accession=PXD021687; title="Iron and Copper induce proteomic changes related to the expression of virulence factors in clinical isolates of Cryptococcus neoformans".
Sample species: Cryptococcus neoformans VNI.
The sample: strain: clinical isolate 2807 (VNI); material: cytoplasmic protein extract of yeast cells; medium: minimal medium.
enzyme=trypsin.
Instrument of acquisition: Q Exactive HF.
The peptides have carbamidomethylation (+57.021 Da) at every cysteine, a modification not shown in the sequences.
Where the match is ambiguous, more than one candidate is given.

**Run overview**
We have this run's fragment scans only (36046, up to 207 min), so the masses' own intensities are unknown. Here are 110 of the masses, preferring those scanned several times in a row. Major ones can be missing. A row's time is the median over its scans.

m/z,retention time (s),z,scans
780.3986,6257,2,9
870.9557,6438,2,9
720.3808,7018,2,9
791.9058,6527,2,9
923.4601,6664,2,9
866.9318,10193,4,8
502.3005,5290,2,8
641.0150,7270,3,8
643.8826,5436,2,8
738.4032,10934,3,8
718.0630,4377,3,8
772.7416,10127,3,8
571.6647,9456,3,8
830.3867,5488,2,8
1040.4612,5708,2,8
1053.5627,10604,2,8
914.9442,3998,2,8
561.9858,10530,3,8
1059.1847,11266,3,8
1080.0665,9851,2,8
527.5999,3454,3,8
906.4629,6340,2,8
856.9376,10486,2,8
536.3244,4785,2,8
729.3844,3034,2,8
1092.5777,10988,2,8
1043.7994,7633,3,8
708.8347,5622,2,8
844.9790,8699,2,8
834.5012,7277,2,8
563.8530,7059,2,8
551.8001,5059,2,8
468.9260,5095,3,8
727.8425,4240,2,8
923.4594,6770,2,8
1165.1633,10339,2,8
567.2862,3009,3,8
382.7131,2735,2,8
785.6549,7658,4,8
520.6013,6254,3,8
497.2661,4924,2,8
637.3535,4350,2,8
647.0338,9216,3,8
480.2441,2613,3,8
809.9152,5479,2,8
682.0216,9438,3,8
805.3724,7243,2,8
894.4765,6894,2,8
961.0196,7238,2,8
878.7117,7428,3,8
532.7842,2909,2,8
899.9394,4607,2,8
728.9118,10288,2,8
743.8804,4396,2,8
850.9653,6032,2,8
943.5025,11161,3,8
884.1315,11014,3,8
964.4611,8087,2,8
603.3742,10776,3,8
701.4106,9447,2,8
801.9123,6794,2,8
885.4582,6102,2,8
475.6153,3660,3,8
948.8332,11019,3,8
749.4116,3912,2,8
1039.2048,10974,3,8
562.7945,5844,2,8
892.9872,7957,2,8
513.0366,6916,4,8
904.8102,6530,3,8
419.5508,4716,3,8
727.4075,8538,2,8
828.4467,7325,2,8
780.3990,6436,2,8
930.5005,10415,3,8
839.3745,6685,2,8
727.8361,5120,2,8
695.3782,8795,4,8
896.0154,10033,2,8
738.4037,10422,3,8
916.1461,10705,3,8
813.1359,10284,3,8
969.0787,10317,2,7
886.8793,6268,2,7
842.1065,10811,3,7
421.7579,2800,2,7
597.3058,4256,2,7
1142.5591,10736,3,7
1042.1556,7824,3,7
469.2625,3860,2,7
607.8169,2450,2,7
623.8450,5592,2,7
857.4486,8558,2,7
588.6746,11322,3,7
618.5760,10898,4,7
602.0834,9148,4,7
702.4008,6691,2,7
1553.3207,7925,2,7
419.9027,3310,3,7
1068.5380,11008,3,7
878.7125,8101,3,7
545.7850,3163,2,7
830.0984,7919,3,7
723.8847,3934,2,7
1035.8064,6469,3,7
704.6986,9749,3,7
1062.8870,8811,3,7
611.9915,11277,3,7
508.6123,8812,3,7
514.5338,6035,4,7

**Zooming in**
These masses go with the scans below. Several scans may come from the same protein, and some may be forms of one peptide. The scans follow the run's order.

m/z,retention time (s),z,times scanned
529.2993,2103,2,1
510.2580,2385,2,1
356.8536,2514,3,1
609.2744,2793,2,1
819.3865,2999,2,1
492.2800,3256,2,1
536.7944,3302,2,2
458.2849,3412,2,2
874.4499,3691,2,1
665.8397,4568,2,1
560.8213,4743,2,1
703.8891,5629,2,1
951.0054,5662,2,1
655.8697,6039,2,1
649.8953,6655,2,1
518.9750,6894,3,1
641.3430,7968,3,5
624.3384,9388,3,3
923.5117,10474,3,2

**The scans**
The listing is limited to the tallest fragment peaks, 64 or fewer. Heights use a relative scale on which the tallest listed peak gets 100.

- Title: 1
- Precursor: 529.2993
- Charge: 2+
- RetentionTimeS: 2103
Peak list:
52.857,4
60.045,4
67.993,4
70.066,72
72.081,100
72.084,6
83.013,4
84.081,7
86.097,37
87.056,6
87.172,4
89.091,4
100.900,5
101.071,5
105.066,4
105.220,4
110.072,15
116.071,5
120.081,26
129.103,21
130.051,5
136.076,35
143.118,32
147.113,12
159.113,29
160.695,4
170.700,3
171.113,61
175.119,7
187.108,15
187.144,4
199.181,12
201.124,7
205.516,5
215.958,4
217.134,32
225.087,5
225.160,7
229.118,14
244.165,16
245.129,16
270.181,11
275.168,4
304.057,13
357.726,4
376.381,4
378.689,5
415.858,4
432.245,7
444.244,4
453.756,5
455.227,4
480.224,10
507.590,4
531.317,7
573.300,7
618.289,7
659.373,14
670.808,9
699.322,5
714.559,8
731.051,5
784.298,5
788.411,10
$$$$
Best hit: VAVEQVSTPK
Match confidence: high, 99%
Close rivals: -
Annotation: Imm-S at 60.05, Imm-P at 70.07, Imm-V at 72.08, Imm-K-NH3 at 84.08, Imm-Q at 101.07, y1-H2O at 129.10, a2 at 143.12, y1 at 147.11, int(VS-CO) at 159.11, b2 at 171.11, int(VS) at 187.11, int(VE-CO) at 201.12, int(VE) at 229.12, y2 at 244.17, b3 at 270.18, y4 at 432.25, y8^2 at 444.24, y5 at 531.32, y6 at 659.37, y7 at 788.41

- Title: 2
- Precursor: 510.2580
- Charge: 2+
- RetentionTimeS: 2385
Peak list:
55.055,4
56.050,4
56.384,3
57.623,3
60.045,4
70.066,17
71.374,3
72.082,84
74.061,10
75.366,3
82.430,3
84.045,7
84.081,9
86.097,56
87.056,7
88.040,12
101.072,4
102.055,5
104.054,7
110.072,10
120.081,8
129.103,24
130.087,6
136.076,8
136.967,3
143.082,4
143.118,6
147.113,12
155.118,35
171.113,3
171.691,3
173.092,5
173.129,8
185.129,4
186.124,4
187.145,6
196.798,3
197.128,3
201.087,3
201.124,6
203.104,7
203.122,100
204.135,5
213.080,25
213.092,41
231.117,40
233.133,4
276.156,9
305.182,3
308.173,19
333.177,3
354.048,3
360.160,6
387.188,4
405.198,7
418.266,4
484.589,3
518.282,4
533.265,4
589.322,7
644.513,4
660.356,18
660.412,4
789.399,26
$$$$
Best hit: no reliable match

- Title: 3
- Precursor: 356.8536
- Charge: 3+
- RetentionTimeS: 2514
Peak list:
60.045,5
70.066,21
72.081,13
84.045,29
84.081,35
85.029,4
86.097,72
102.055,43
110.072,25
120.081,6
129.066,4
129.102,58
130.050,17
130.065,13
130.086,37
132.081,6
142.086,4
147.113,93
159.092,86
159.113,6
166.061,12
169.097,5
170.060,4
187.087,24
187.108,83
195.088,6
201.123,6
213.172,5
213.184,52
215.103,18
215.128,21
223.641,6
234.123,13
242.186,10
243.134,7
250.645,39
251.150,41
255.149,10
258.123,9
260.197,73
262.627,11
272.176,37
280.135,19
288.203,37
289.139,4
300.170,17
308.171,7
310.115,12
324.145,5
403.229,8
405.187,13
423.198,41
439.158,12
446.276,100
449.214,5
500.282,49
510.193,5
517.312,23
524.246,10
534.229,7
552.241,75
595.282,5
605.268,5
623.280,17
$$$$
Best hit: IHGDEAWLK
Match confidence: high, 99%
Close rivals: -
Annotation: Imm-E-H2O at 84.05, Imm-K-NH3 at 84.08, Imm-L/I at 86.10, Imm-E at 102.06, Imm-H at 110.07, y1-H2O at 129.10, y1-NH3 at 130.09, y1 at 147.11, Imm-W at 159.09, int(HG) at 195.09, y3-NH3^2 at 215.13, y3^2 at 223.64, y2-H2O at 242.19, y4-NH3^2 at 250.65, b2 at 251.15, int(AW) at 258.12, y2 at 260.20, int(WL-CO) at 272.18, int(WL) at 300.17, b3 at 308.17, int(HGD) at 310.12, b7^2 at 405.19, b4 at 423.20, int(HGDE) at 439.16, y3 at 446.28, y4-NH3 at 500.28, y4 at 517.31, a5 at 524.25, b5-H2O at 534.23, b5 at 552.24, a6 at 595.28, b6-H2O at 605.27, b6 at 623.28

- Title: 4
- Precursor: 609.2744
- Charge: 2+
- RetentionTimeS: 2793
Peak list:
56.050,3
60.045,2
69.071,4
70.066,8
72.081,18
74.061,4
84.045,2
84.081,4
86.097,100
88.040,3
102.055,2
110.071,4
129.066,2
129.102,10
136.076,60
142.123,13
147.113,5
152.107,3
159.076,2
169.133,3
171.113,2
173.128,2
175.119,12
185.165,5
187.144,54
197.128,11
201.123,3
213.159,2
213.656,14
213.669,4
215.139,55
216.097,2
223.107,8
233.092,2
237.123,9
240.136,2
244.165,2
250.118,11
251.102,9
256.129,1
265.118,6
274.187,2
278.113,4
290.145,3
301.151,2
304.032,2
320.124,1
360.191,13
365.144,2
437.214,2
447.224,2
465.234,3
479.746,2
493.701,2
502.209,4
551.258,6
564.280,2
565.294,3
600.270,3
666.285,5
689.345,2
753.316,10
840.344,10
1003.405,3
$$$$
Best hit: ITYSSDNFDR
Match confidence: high, 99%
Close rivals: -
Annotation: Imm-S at 60.05, Imm-T at 74.06, Imm-L/I at 86.10, Imm-D at 88.04, Imm-Y at 136.08, y1 at 175.12, a2 at 187.14, b2-H2O at 197.13, b2 at 215.14, int(YS-CO) at 223.11, int(YS-H2O) at 233.09, int(TY-CO) at 237.12, int(YS) at 251.10, int(TY) at 265.12, y2 at 290.15, b3-H2O at 360.19, y3 at 437.21, b4-H2O at 447.22, b4 at 465.23, y8^2 at 502.21, y4 at 551.26, precursor-H2O^2 at 600.27, y5 at 666.29, y6 at 753.32, y7 at 840.34, y8 at 1003.41

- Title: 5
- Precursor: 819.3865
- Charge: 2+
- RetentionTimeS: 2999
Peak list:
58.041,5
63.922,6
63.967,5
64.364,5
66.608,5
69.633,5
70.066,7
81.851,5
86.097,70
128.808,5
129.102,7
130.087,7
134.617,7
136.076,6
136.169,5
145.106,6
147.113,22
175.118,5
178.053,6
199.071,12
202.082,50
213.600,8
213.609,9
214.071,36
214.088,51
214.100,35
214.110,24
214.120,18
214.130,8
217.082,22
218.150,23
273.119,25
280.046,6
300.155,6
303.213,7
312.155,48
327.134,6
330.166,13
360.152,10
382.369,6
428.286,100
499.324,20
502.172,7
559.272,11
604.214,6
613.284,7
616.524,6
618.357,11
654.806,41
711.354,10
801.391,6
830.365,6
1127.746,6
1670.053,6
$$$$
Best hit: DTLPDAYEDESVRK
Match confidence: fairly high, 90%
Close rivals: -
Annotation: Imm-P at 70.07, Imm-L/I at 86.10, y1-H2O at 129.10, y1-NH3 at 130.09, Imm-Y at 136.08, y1 at 147.11, b2-H2O at 199.07, b2 at 217.08, y2 at 303.21, b3-H2O at 312.16, b3 at 330.17, b6 at 613.28, y5 at 618.36, y11^2 at 654.81, y12^2 at 711.35

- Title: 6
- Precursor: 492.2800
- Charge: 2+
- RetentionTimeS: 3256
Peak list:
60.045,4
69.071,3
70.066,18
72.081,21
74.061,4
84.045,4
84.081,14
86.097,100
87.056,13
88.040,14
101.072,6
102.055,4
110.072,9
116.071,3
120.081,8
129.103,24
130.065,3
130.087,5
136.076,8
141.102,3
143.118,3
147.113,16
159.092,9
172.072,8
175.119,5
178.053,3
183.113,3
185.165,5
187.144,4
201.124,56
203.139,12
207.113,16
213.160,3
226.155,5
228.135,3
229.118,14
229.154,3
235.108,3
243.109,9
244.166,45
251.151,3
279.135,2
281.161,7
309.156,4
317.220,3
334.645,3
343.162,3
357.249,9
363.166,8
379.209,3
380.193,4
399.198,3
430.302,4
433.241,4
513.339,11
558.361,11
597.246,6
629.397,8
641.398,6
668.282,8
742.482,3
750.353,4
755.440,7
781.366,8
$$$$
Best hit: DLNQGVIPK
Match confidence: high, 99%
Close rivals: -
Annotation: Imm-P at 70.07, Imm-V at 72.08, Imm-Q-NH3 at 84.05, Imm-K-NH3 at 84.08, Imm-L/I at 86.10, Imm-N at 87.06, a1 at 88.04, Imm-Q at 101.07, y1-H2O at 129.10, y1-NH3 at 130.09, y1 at 147.11, int(VI-CO) at 185.17, a2 at 201.12, int(VI) at 213.16, y2-H2O at 226.16, int(LN) at 228.14, b2 at 229.12, int(NQ) at 243.11, y2 at 244.17, b3 at 343.16, y3 at 357.25, int(NQGV) at 399.20, y5 at 513.34, y6 at 641.40, y7 at 755.44

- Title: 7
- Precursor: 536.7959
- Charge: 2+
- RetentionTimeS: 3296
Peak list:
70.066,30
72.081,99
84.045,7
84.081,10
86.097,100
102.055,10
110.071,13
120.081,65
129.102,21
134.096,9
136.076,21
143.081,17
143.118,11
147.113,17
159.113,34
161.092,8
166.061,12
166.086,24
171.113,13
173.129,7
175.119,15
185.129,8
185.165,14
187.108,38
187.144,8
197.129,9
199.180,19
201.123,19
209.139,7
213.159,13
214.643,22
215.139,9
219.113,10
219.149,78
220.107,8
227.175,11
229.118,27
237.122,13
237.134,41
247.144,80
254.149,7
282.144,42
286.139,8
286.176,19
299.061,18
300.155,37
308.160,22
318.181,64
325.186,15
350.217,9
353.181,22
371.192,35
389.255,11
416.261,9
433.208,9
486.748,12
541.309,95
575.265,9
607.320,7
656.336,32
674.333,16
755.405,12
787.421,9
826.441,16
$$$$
Best hit: VFAVDPTPAR
Match confidence: fairly high, 90%
Close rivals: -
Annotation: Imm-P at 70.07, Imm-V at 72.08, Imm-F at 120.08, y1 at 175.12, a2 at 219.15, b2 at 247.14, int(AVD) at 286.14, b3 at 318.18, int(FAVD) at 433.21, y5 at 541.31, y6 at 656.34, y7 at 755.41, y8 at 826.44

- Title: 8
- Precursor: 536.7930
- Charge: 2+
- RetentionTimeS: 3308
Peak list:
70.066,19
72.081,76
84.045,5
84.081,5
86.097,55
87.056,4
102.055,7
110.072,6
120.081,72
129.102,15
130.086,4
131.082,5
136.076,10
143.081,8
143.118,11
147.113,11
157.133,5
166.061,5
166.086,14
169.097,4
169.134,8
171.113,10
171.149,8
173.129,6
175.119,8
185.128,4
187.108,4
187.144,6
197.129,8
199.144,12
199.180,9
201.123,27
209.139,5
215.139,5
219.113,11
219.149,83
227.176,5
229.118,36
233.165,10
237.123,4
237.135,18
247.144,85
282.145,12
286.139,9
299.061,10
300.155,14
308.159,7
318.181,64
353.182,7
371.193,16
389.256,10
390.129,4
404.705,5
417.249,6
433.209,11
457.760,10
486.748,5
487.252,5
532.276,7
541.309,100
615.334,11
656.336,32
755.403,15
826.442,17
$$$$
The same precursor as scan 7 and at about the same time. Shared peaks include that scan's b2, b3, y1, y5, y6, y7 and y8.
Best hit: VFAVDPTPAR
Match confidence: high, 99%
Close rivals: -
Annotation: Imm-P at 70.07, Imm-V at 72.08, Imm-F at 120.08, int(AV-CO) at 143.12, int(PA) at 169.10, int(AV) at 171.11, y1 at 175.12, int(FA) at 219.11, a2 at 219.15, b2 at 247.14, int(AVD) at 286.14, b3 at 318.18, a4 at 389.26, b4 at 417.25, int(FAVD) at 433.21, b5 at 532.28, y5 at 541.31, y6 at 656.34, y7 at 755.40, y8 at 826.44

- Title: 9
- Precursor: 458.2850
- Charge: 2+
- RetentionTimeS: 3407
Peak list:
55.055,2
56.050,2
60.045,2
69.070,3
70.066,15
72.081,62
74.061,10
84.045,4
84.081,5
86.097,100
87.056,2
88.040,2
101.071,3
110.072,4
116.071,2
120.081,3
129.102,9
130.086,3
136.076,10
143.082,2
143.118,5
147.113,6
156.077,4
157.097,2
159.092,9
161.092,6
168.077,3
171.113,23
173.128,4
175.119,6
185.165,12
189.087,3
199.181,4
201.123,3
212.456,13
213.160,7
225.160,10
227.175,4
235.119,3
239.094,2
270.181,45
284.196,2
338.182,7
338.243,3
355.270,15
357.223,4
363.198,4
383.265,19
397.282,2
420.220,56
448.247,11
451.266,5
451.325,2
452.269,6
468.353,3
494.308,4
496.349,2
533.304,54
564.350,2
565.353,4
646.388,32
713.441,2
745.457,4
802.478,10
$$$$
Best hit: IGVILGSTR
Match confidence: high, 99%
Close rivals: -
Annotation: Imm-S at 60.05, Imm-V at 72.08, Imm-T at 74.06, Imm-L/I at 86.10, int(GV-CO) at 129.10, a2 at 143.12, int(GV) at 157.10, int(ST-CO) at 161.09, b2 at 171.11, y1 at 175.12, int(VI-CO) at 185.17, int(ST) at 189.09, int(IL-CO) at 199.18, int(VI) at 213.16, int(IL) at 227.18, b3 at 270.18, int(ILG) at 284.20, a4 at 355.27, y3 at 363.20, b4 at 383.27, y4 at 420.22, a5 at 468.35, b5 at 496.35, y5 at 533.30, y6 at 646.39, y7 at 745.46, y8 at 802.48

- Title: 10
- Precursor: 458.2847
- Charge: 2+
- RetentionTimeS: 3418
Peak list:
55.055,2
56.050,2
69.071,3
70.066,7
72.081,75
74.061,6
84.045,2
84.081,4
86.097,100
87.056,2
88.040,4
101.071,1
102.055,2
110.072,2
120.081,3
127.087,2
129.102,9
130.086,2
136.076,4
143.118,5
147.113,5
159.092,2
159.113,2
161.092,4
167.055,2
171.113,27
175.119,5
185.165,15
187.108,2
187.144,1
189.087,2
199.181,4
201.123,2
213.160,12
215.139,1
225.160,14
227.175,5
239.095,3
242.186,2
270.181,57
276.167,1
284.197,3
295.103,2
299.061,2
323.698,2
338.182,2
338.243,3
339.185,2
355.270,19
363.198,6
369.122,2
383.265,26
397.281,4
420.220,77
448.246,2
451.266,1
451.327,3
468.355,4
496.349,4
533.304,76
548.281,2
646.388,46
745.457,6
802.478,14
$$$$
Same precursor as scan 9 and at about the same time. The peaks in common include that scan's b5, y1, y3, y4, y5, y6, y7 and y8.
Best hit: IGVILGSTR
Match confidence: high, 99%
Close rivals: -
Annotation: Imm-V at 72.08, Imm-T at 74.06, Imm-L/I at 86.10, a2 at 143.12, int(ST-CO) at 161.09, b2 at 171.11, y1 at 175.12, int(VI-CO) at 185.17, int(ST) at 189.09, int(IL-CO) at 199.18, int(VI) at 213.16, int(IL) at 227.18, a3 at 242.19, b3 at 270.18, y2 at 276.17, int(ILG) at 284.20, y6^2 at 323.70, a4 at 355.27, y3 at 363.20, b4 at 383.27, y4 at 420.22, a5 at 468.36, b5 at 496.35, y5 at 533.30, y6 at 646.39, y7 at 745.46, y8 at 802.48

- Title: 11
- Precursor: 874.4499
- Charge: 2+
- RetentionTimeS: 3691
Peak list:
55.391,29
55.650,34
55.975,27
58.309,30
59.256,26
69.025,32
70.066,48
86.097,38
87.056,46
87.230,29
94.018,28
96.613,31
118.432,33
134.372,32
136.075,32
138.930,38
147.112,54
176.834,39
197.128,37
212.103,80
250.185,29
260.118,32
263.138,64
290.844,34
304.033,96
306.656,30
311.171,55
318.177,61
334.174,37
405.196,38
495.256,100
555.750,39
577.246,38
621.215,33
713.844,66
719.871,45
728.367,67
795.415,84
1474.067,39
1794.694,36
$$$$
Best hit: VPNPSPLTDVPAGGQGGGK
Match confidence: fairly high, 90%
Close rivals: -
Annotation: Imm-P at 70.07, Imm-L/I at 86.10, Imm-N at 87.06, y1 at 147.11, b2 at 197.13, b3 at 311.17, y4 at 318.18, b5 at 495.26, y9 at 728.37

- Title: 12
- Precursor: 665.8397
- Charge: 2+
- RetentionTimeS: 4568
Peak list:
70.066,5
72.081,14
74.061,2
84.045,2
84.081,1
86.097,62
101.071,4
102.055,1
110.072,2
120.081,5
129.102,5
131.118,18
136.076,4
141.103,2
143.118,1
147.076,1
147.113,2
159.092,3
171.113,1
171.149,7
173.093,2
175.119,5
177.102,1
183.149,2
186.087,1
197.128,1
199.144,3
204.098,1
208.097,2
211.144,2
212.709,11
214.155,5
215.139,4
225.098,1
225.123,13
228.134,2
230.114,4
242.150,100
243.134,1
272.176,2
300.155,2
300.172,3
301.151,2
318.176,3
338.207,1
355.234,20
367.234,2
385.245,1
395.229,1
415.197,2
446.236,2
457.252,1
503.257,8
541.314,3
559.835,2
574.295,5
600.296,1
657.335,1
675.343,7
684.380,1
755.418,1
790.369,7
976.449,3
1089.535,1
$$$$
Best hit: unknown

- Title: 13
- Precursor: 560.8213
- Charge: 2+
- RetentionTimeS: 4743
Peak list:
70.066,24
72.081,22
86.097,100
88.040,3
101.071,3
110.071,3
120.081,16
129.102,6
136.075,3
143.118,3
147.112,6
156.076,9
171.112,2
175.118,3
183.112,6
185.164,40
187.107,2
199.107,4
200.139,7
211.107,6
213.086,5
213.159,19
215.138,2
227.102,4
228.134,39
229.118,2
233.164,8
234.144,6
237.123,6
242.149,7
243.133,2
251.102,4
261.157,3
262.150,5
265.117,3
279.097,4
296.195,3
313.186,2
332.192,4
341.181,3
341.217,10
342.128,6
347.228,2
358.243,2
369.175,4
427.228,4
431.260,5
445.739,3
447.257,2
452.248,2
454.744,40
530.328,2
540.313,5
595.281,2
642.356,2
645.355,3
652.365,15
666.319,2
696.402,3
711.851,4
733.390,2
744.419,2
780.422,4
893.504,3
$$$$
Best hit: LNLQGTFLSK
Match confidence: high, 99%
Close rivals: -
Annotation: Imm-L/I at 86.10, Imm-Q at 101.07, Imm-F at 120.08, y1-H2O at 129.10, y1 at 147.11, a2 at 200.14, b2-NH3 at 211.11, b2 at 228.13, int(FL-CO) at 233.16, y2 at 234.14, int(LQ) at 242.15, int(FL) at 261.16, b3 at 341.22, y3 at 347.23, y8^2 at 447.26, b4-NH3 at 452.25, y6 at 652.37, y7 at 780.42, y8 at 893.50

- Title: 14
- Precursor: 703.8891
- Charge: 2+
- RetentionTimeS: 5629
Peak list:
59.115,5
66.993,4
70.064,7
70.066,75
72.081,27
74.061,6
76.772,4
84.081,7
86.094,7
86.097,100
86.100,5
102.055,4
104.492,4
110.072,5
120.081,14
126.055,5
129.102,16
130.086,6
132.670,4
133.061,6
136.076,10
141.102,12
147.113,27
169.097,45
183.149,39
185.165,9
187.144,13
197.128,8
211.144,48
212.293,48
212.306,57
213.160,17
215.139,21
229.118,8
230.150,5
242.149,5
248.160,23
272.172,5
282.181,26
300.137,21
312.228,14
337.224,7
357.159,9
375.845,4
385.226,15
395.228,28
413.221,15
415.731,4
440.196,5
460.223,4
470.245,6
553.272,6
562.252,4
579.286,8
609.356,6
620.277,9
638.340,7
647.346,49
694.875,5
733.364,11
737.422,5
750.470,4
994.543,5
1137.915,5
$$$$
Best hit: IPAMGTVQTIFTK
Match confidence: high, 99%
Close rivals: -
Annotation: Imm-P at 70.07, Imm-V at 72.08, Imm-T at 74.06, Imm-K-NH3 at 84.08, Imm-L/I at 86.10, Imm-F at 120.08, y1-H2O at 129.10, y1-NH3 at 130.09, int(PA-CO) at 141.10, y1 at 147.11, int(PA) at 169.10, a2 at 183.15, int(TI-CO) at 187.14, int(TI-H2O) at 197.13, b2 at 211.14, int(TI) at 215.14, y2-H2O at 230.15, y2 at 248.16, b3 at 282.18, int(PAM) at 300.14, int(PAMG) at 357.16, a4 at 385.23, y3 at 395.23, b4 at 413.22, b5 at 470.25, y5 at 609.36, y12-H2O^2 at 638.34, y12^2 at 647.35, y6 at 737.42

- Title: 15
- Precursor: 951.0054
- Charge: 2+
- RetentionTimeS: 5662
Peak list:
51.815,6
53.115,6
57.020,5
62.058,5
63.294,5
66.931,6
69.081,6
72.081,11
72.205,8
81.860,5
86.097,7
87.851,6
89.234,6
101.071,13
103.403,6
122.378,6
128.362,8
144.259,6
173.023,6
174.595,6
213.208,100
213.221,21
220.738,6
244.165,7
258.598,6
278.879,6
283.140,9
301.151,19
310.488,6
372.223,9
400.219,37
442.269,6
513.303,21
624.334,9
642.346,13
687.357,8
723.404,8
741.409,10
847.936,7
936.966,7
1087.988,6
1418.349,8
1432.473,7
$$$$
Best hit: ATQVLEVPTFVTEQNPK
Match confidence: fairly high, 90%
Close rivals: -
Annotation: Imm-V at 72.08, Imm-L/I at 86.10, Imm-Q at 101.07, y2 at 244.17, b3-H2O at 283.14, b3 at 301.15, a4 at 372.22, b4 at 400.22, int(TQVL) at 442.27, b5 at 513.30, b6-H2O at 624.33, b6 at 642.35, b7-H2O at 723.40, b7 at 741.41

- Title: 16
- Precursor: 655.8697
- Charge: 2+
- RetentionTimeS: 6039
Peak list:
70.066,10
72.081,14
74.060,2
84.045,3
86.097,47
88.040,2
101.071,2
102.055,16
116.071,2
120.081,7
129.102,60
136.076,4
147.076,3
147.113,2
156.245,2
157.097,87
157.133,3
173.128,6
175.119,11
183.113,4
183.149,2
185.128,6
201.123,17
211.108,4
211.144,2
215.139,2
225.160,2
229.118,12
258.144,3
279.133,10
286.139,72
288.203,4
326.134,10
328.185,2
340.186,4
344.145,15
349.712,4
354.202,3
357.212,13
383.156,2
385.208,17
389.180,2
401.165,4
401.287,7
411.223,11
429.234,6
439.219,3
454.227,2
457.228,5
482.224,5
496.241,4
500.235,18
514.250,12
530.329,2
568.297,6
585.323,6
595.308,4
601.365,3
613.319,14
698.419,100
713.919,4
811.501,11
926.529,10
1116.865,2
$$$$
Best hit: GVEVDIPAELIR
Match confidence: high, 99%
Close rivals: -
Annotation: Imm-P at 70.07, Imm-V at 72.08, Imm-E-H2O at 84.05, Imm-L/I at 86.10, Imm-D at 88.04, Imm-E at 102.06, a2 at 129.10, b2 at 157.10, y1 at 175.12, int(IP-CO) at 183.15, int(VE-CO) at 201.12, int(VE-H2O) at 211.11, int(IP) at 211.14, int(VE) at 229.12, a3 at 258.14, b3 at 286.14, y2 at 288.20, int(EVD-H2O) at 326.13, int(VEV) at 328.19, int(EVD) at 344.15, y6^2 at 349.71, a4 at 357.21, b4 at 385.21, y3 at 401.29, int(IPAE) at 411.22, int(EVDI) at 457.23, b5-H2O at 482.22, b5 at 500.24, y4 at 530.33, a6 at 585.32, b6-H2O at 595.31, y5 at 601.37, b6 at 613.32, y6 at 698.42, y7 at 811.50, y8 at 926.53

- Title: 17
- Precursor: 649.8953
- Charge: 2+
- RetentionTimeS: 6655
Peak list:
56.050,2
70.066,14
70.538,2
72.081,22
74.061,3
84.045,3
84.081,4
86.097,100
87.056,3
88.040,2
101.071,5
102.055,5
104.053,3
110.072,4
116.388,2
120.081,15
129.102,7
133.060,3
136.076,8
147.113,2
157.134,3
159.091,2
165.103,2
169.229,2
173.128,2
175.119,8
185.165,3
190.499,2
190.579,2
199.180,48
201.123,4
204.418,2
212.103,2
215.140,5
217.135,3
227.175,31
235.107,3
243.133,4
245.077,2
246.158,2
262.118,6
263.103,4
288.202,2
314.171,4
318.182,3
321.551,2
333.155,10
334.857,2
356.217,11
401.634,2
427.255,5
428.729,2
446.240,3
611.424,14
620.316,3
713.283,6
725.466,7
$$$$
Best hit: IIEAFNPILLR
Match confidence: high, 99%
Close rivals: -
Annotation: Imm-P at 70.07, Imm-E-H2O at 84.05, Imm-L/I at 86.10, Imm-N at 87.06, Imm-E at 102.06, Imm-F at 120.08, y1 at 175.12, a2 at 199.18, int(NP) at 212.10, int(IE-CO) at 215.14, b2 at 227.18, int(IE) at 243.13, int(FN) at 262.12, y2 at 288.20, int(IEA) at 314.17, int(AFN) at 333.16, b3 at 356.22, b4 at 427.26, y5 at 611.42, y6 at 725.47

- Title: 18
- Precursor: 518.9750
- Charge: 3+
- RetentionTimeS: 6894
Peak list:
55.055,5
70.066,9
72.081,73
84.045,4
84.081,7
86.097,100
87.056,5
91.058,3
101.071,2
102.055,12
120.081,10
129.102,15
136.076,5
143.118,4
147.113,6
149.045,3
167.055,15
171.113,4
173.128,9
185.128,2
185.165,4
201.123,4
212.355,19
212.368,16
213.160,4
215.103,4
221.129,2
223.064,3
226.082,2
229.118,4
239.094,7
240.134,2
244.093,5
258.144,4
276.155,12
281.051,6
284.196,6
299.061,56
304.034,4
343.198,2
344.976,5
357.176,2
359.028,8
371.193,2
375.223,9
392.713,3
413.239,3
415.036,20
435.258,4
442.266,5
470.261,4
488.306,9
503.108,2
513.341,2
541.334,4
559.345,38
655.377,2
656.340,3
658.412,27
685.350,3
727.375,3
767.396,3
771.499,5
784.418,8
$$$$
Best hit: VKDVVNELVALVEK
Match confidence: high, 99%
Close rivals: -
Annotation: Imm-V at 72.08, Imm-E-H2O at 84.05, Imm-K-NH3 at 84.08, Imm-L/I at 86.10, Imm-N at 87.06, Imm-E at 102.06, y1-H2O at 129.10, int(VA-CO) at 143.12, y1 at 147.11, int(VA) at 171.11, int(AL) at 185.13, int(LV-CO) at 185.17, int(VE-CO) at 201.12, int(LV) at 213.16, int(DV) at 215.10, int(NE-H2O) at 226.08, int(VE) at 229.12, int(NE) at 244.09, y2-H2O at 258.14, y2 at 276.16, int(LVA) at 284.20, b3 at 343.20, int(NEL) at 357.18, y3 at 375.22, b7^2 at 392.71, int(ELVA) at 413.24, b4 at 442.27, y4 at 488.31, a5 at 513.34, b5 at 541.33, y5 at 559.35, b6 at 655.38, y6 at 658.41, b7-NH3 at 767.40, y7 at 771.50, b7 at 784.42

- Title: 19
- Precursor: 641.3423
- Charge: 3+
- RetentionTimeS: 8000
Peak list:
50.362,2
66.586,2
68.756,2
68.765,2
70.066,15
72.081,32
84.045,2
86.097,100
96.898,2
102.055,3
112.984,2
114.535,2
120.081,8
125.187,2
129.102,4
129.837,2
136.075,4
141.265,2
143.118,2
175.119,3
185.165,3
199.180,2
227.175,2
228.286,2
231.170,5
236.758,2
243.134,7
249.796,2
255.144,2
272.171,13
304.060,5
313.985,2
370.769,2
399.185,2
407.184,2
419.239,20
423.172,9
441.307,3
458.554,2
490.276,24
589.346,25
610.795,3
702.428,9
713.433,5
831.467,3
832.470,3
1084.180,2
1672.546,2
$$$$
Best hit: unassigned

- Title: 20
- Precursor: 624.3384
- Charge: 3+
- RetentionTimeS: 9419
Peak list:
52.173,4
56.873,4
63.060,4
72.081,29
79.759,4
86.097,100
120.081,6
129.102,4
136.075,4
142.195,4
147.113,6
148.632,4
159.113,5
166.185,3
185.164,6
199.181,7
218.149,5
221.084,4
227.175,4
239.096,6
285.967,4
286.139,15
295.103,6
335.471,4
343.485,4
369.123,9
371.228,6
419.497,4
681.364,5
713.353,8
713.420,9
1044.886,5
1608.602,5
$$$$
Best hit: unidentified

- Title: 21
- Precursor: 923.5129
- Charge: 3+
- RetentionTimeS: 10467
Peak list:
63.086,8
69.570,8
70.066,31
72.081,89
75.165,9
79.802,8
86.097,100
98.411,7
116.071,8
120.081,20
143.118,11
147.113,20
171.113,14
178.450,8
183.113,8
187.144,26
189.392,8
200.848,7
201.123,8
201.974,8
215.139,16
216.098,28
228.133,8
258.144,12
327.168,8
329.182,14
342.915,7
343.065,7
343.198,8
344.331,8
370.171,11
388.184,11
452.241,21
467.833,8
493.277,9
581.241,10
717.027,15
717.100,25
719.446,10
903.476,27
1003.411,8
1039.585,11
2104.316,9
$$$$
Best hit: GIPPGALLSFVSELGVTNIPSTTEIQK
Match confidence: low, 60%
Close rivals: -
Annotation: Imm-P at 70.07, Imm-V at 72.08, Imm-L/I at 86.10, Imm-F at 120.08, a2 at 143.12, y1 at 147.11, b2 at 171.11, int(LS-H2O) at 183.11, int(LS) at 201.12, int(TN) at 216.10, int(NI) at 228.13, y2-NH3 at 258.14, int(TNI) at 329.18, y8^2 at 452.24, b6 at 493.28, b8 at 719.45, y8 at 903.48

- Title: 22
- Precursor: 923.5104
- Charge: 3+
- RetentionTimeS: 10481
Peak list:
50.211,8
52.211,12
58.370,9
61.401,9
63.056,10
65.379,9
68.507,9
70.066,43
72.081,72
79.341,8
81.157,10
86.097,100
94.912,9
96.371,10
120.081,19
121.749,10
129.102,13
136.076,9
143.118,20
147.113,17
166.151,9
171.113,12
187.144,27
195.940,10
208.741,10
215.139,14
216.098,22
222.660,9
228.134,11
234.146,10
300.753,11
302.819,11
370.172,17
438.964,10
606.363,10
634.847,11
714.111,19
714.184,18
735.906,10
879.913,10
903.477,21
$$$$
Best hit: GIPPGALLSFVSELGVTNIPSTTEIQK
Match confidence: low, 60%
Close rivals: -
Annotation: Imm-P at 70.07, Imm-V at 72.08, Imm-L/I at 86.10, Imm-F at 120.08, y1-H2O at 129.10, a2 at 143.12, y1 at 147.11, b2 at 171.11, int(TN) at 216.10, int(NI) at 228.13, b7 at 606.36, y8 at 903.48

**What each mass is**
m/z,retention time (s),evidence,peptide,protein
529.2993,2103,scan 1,VAVEQVSTPK,Alcohol dehydrogenase (J9VWG5)
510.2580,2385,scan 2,unknown,-
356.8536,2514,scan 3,IHGDEAWLK,Low temperature-responsive protein (J9VPN7)
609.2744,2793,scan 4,ITYSSDNFDR,glutamine--tRNA ligase (J9VFU1)
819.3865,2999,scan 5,DTLPDAYEDESVRK,Low temperature-responsive protein (J9VPN7)
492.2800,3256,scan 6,DLNQGVIPK,Isochorismatase-like domain-containing protein (J9VUN0)
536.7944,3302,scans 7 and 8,VFAVDPTPAR,Alcohol dehydrogenase (J9VWG5)
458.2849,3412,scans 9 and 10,IGVILGSTR,Low temperature-responsive protein (J9VPN7)
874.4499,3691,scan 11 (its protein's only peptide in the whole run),VPNPSPLTDVPAGGQGGGK,Carnitine acetyltransferase (J9VIM7) (rests on one peptide)
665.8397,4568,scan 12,unknown,-
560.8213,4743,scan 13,LNLQGTFLSK,glutamine--tRNA ligase (J9VFU1)
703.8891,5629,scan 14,IPAMGTVQTIFTK,glutamine--tRNA ligase (J9VFU1)
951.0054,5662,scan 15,ATQVLEVPTFVTEQNPK,Isochorismatase-like domain-containing protein (J9VUN0)
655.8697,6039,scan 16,GVEVDIPAELIR,Low temperature-responsive protein (J9VPN7)
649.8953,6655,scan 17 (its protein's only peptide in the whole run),IIEAFNPILLR,BolA protein (J9VT39) (rests on one peptide)
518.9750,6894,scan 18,VKDVVNELVALVEK,Low temperature-responsive protein (J9VPN7)
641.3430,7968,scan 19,unknown,-
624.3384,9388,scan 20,unknown,-
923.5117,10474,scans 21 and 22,GIPPGALLSFVSELGVTNIPSTTEIQK (uncertain),"glutamine--tRNA ligase (J9VFU1), if the peptide is right"

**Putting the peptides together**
- Scans 1, 7 and 8: 2 peptides of Alcohol dehydrogenase (CNAG_06360, J9VWG5). These scans cover residues 21-30 and 212-221 of its 360 residues.
- Scans 3, 5, 9, 10, 16 and 18: 5 peptides of Low temperature-responsive protein (CNAG_03185, J9VPN7). These scans cover residues 5-13, 66-79, 154-165, 170-178 and 184-197 of its 213 residues.
- Scans 4, 13 and 14: 3 peptides of glutamine--tRNA ligase (CNAG_00084, J9VFU1). These scans cover residues 339-348, 503-512 and 614-626 of its 858 residues. Scans 21 and 22 may belong here too.
- Scans 6 and 15: 2 peptides of Isochorismatase-like domain-containing protein (CNAG_02439, J9VUN0). These scans cover residues 39-55 and 72-80 of its 204 residues.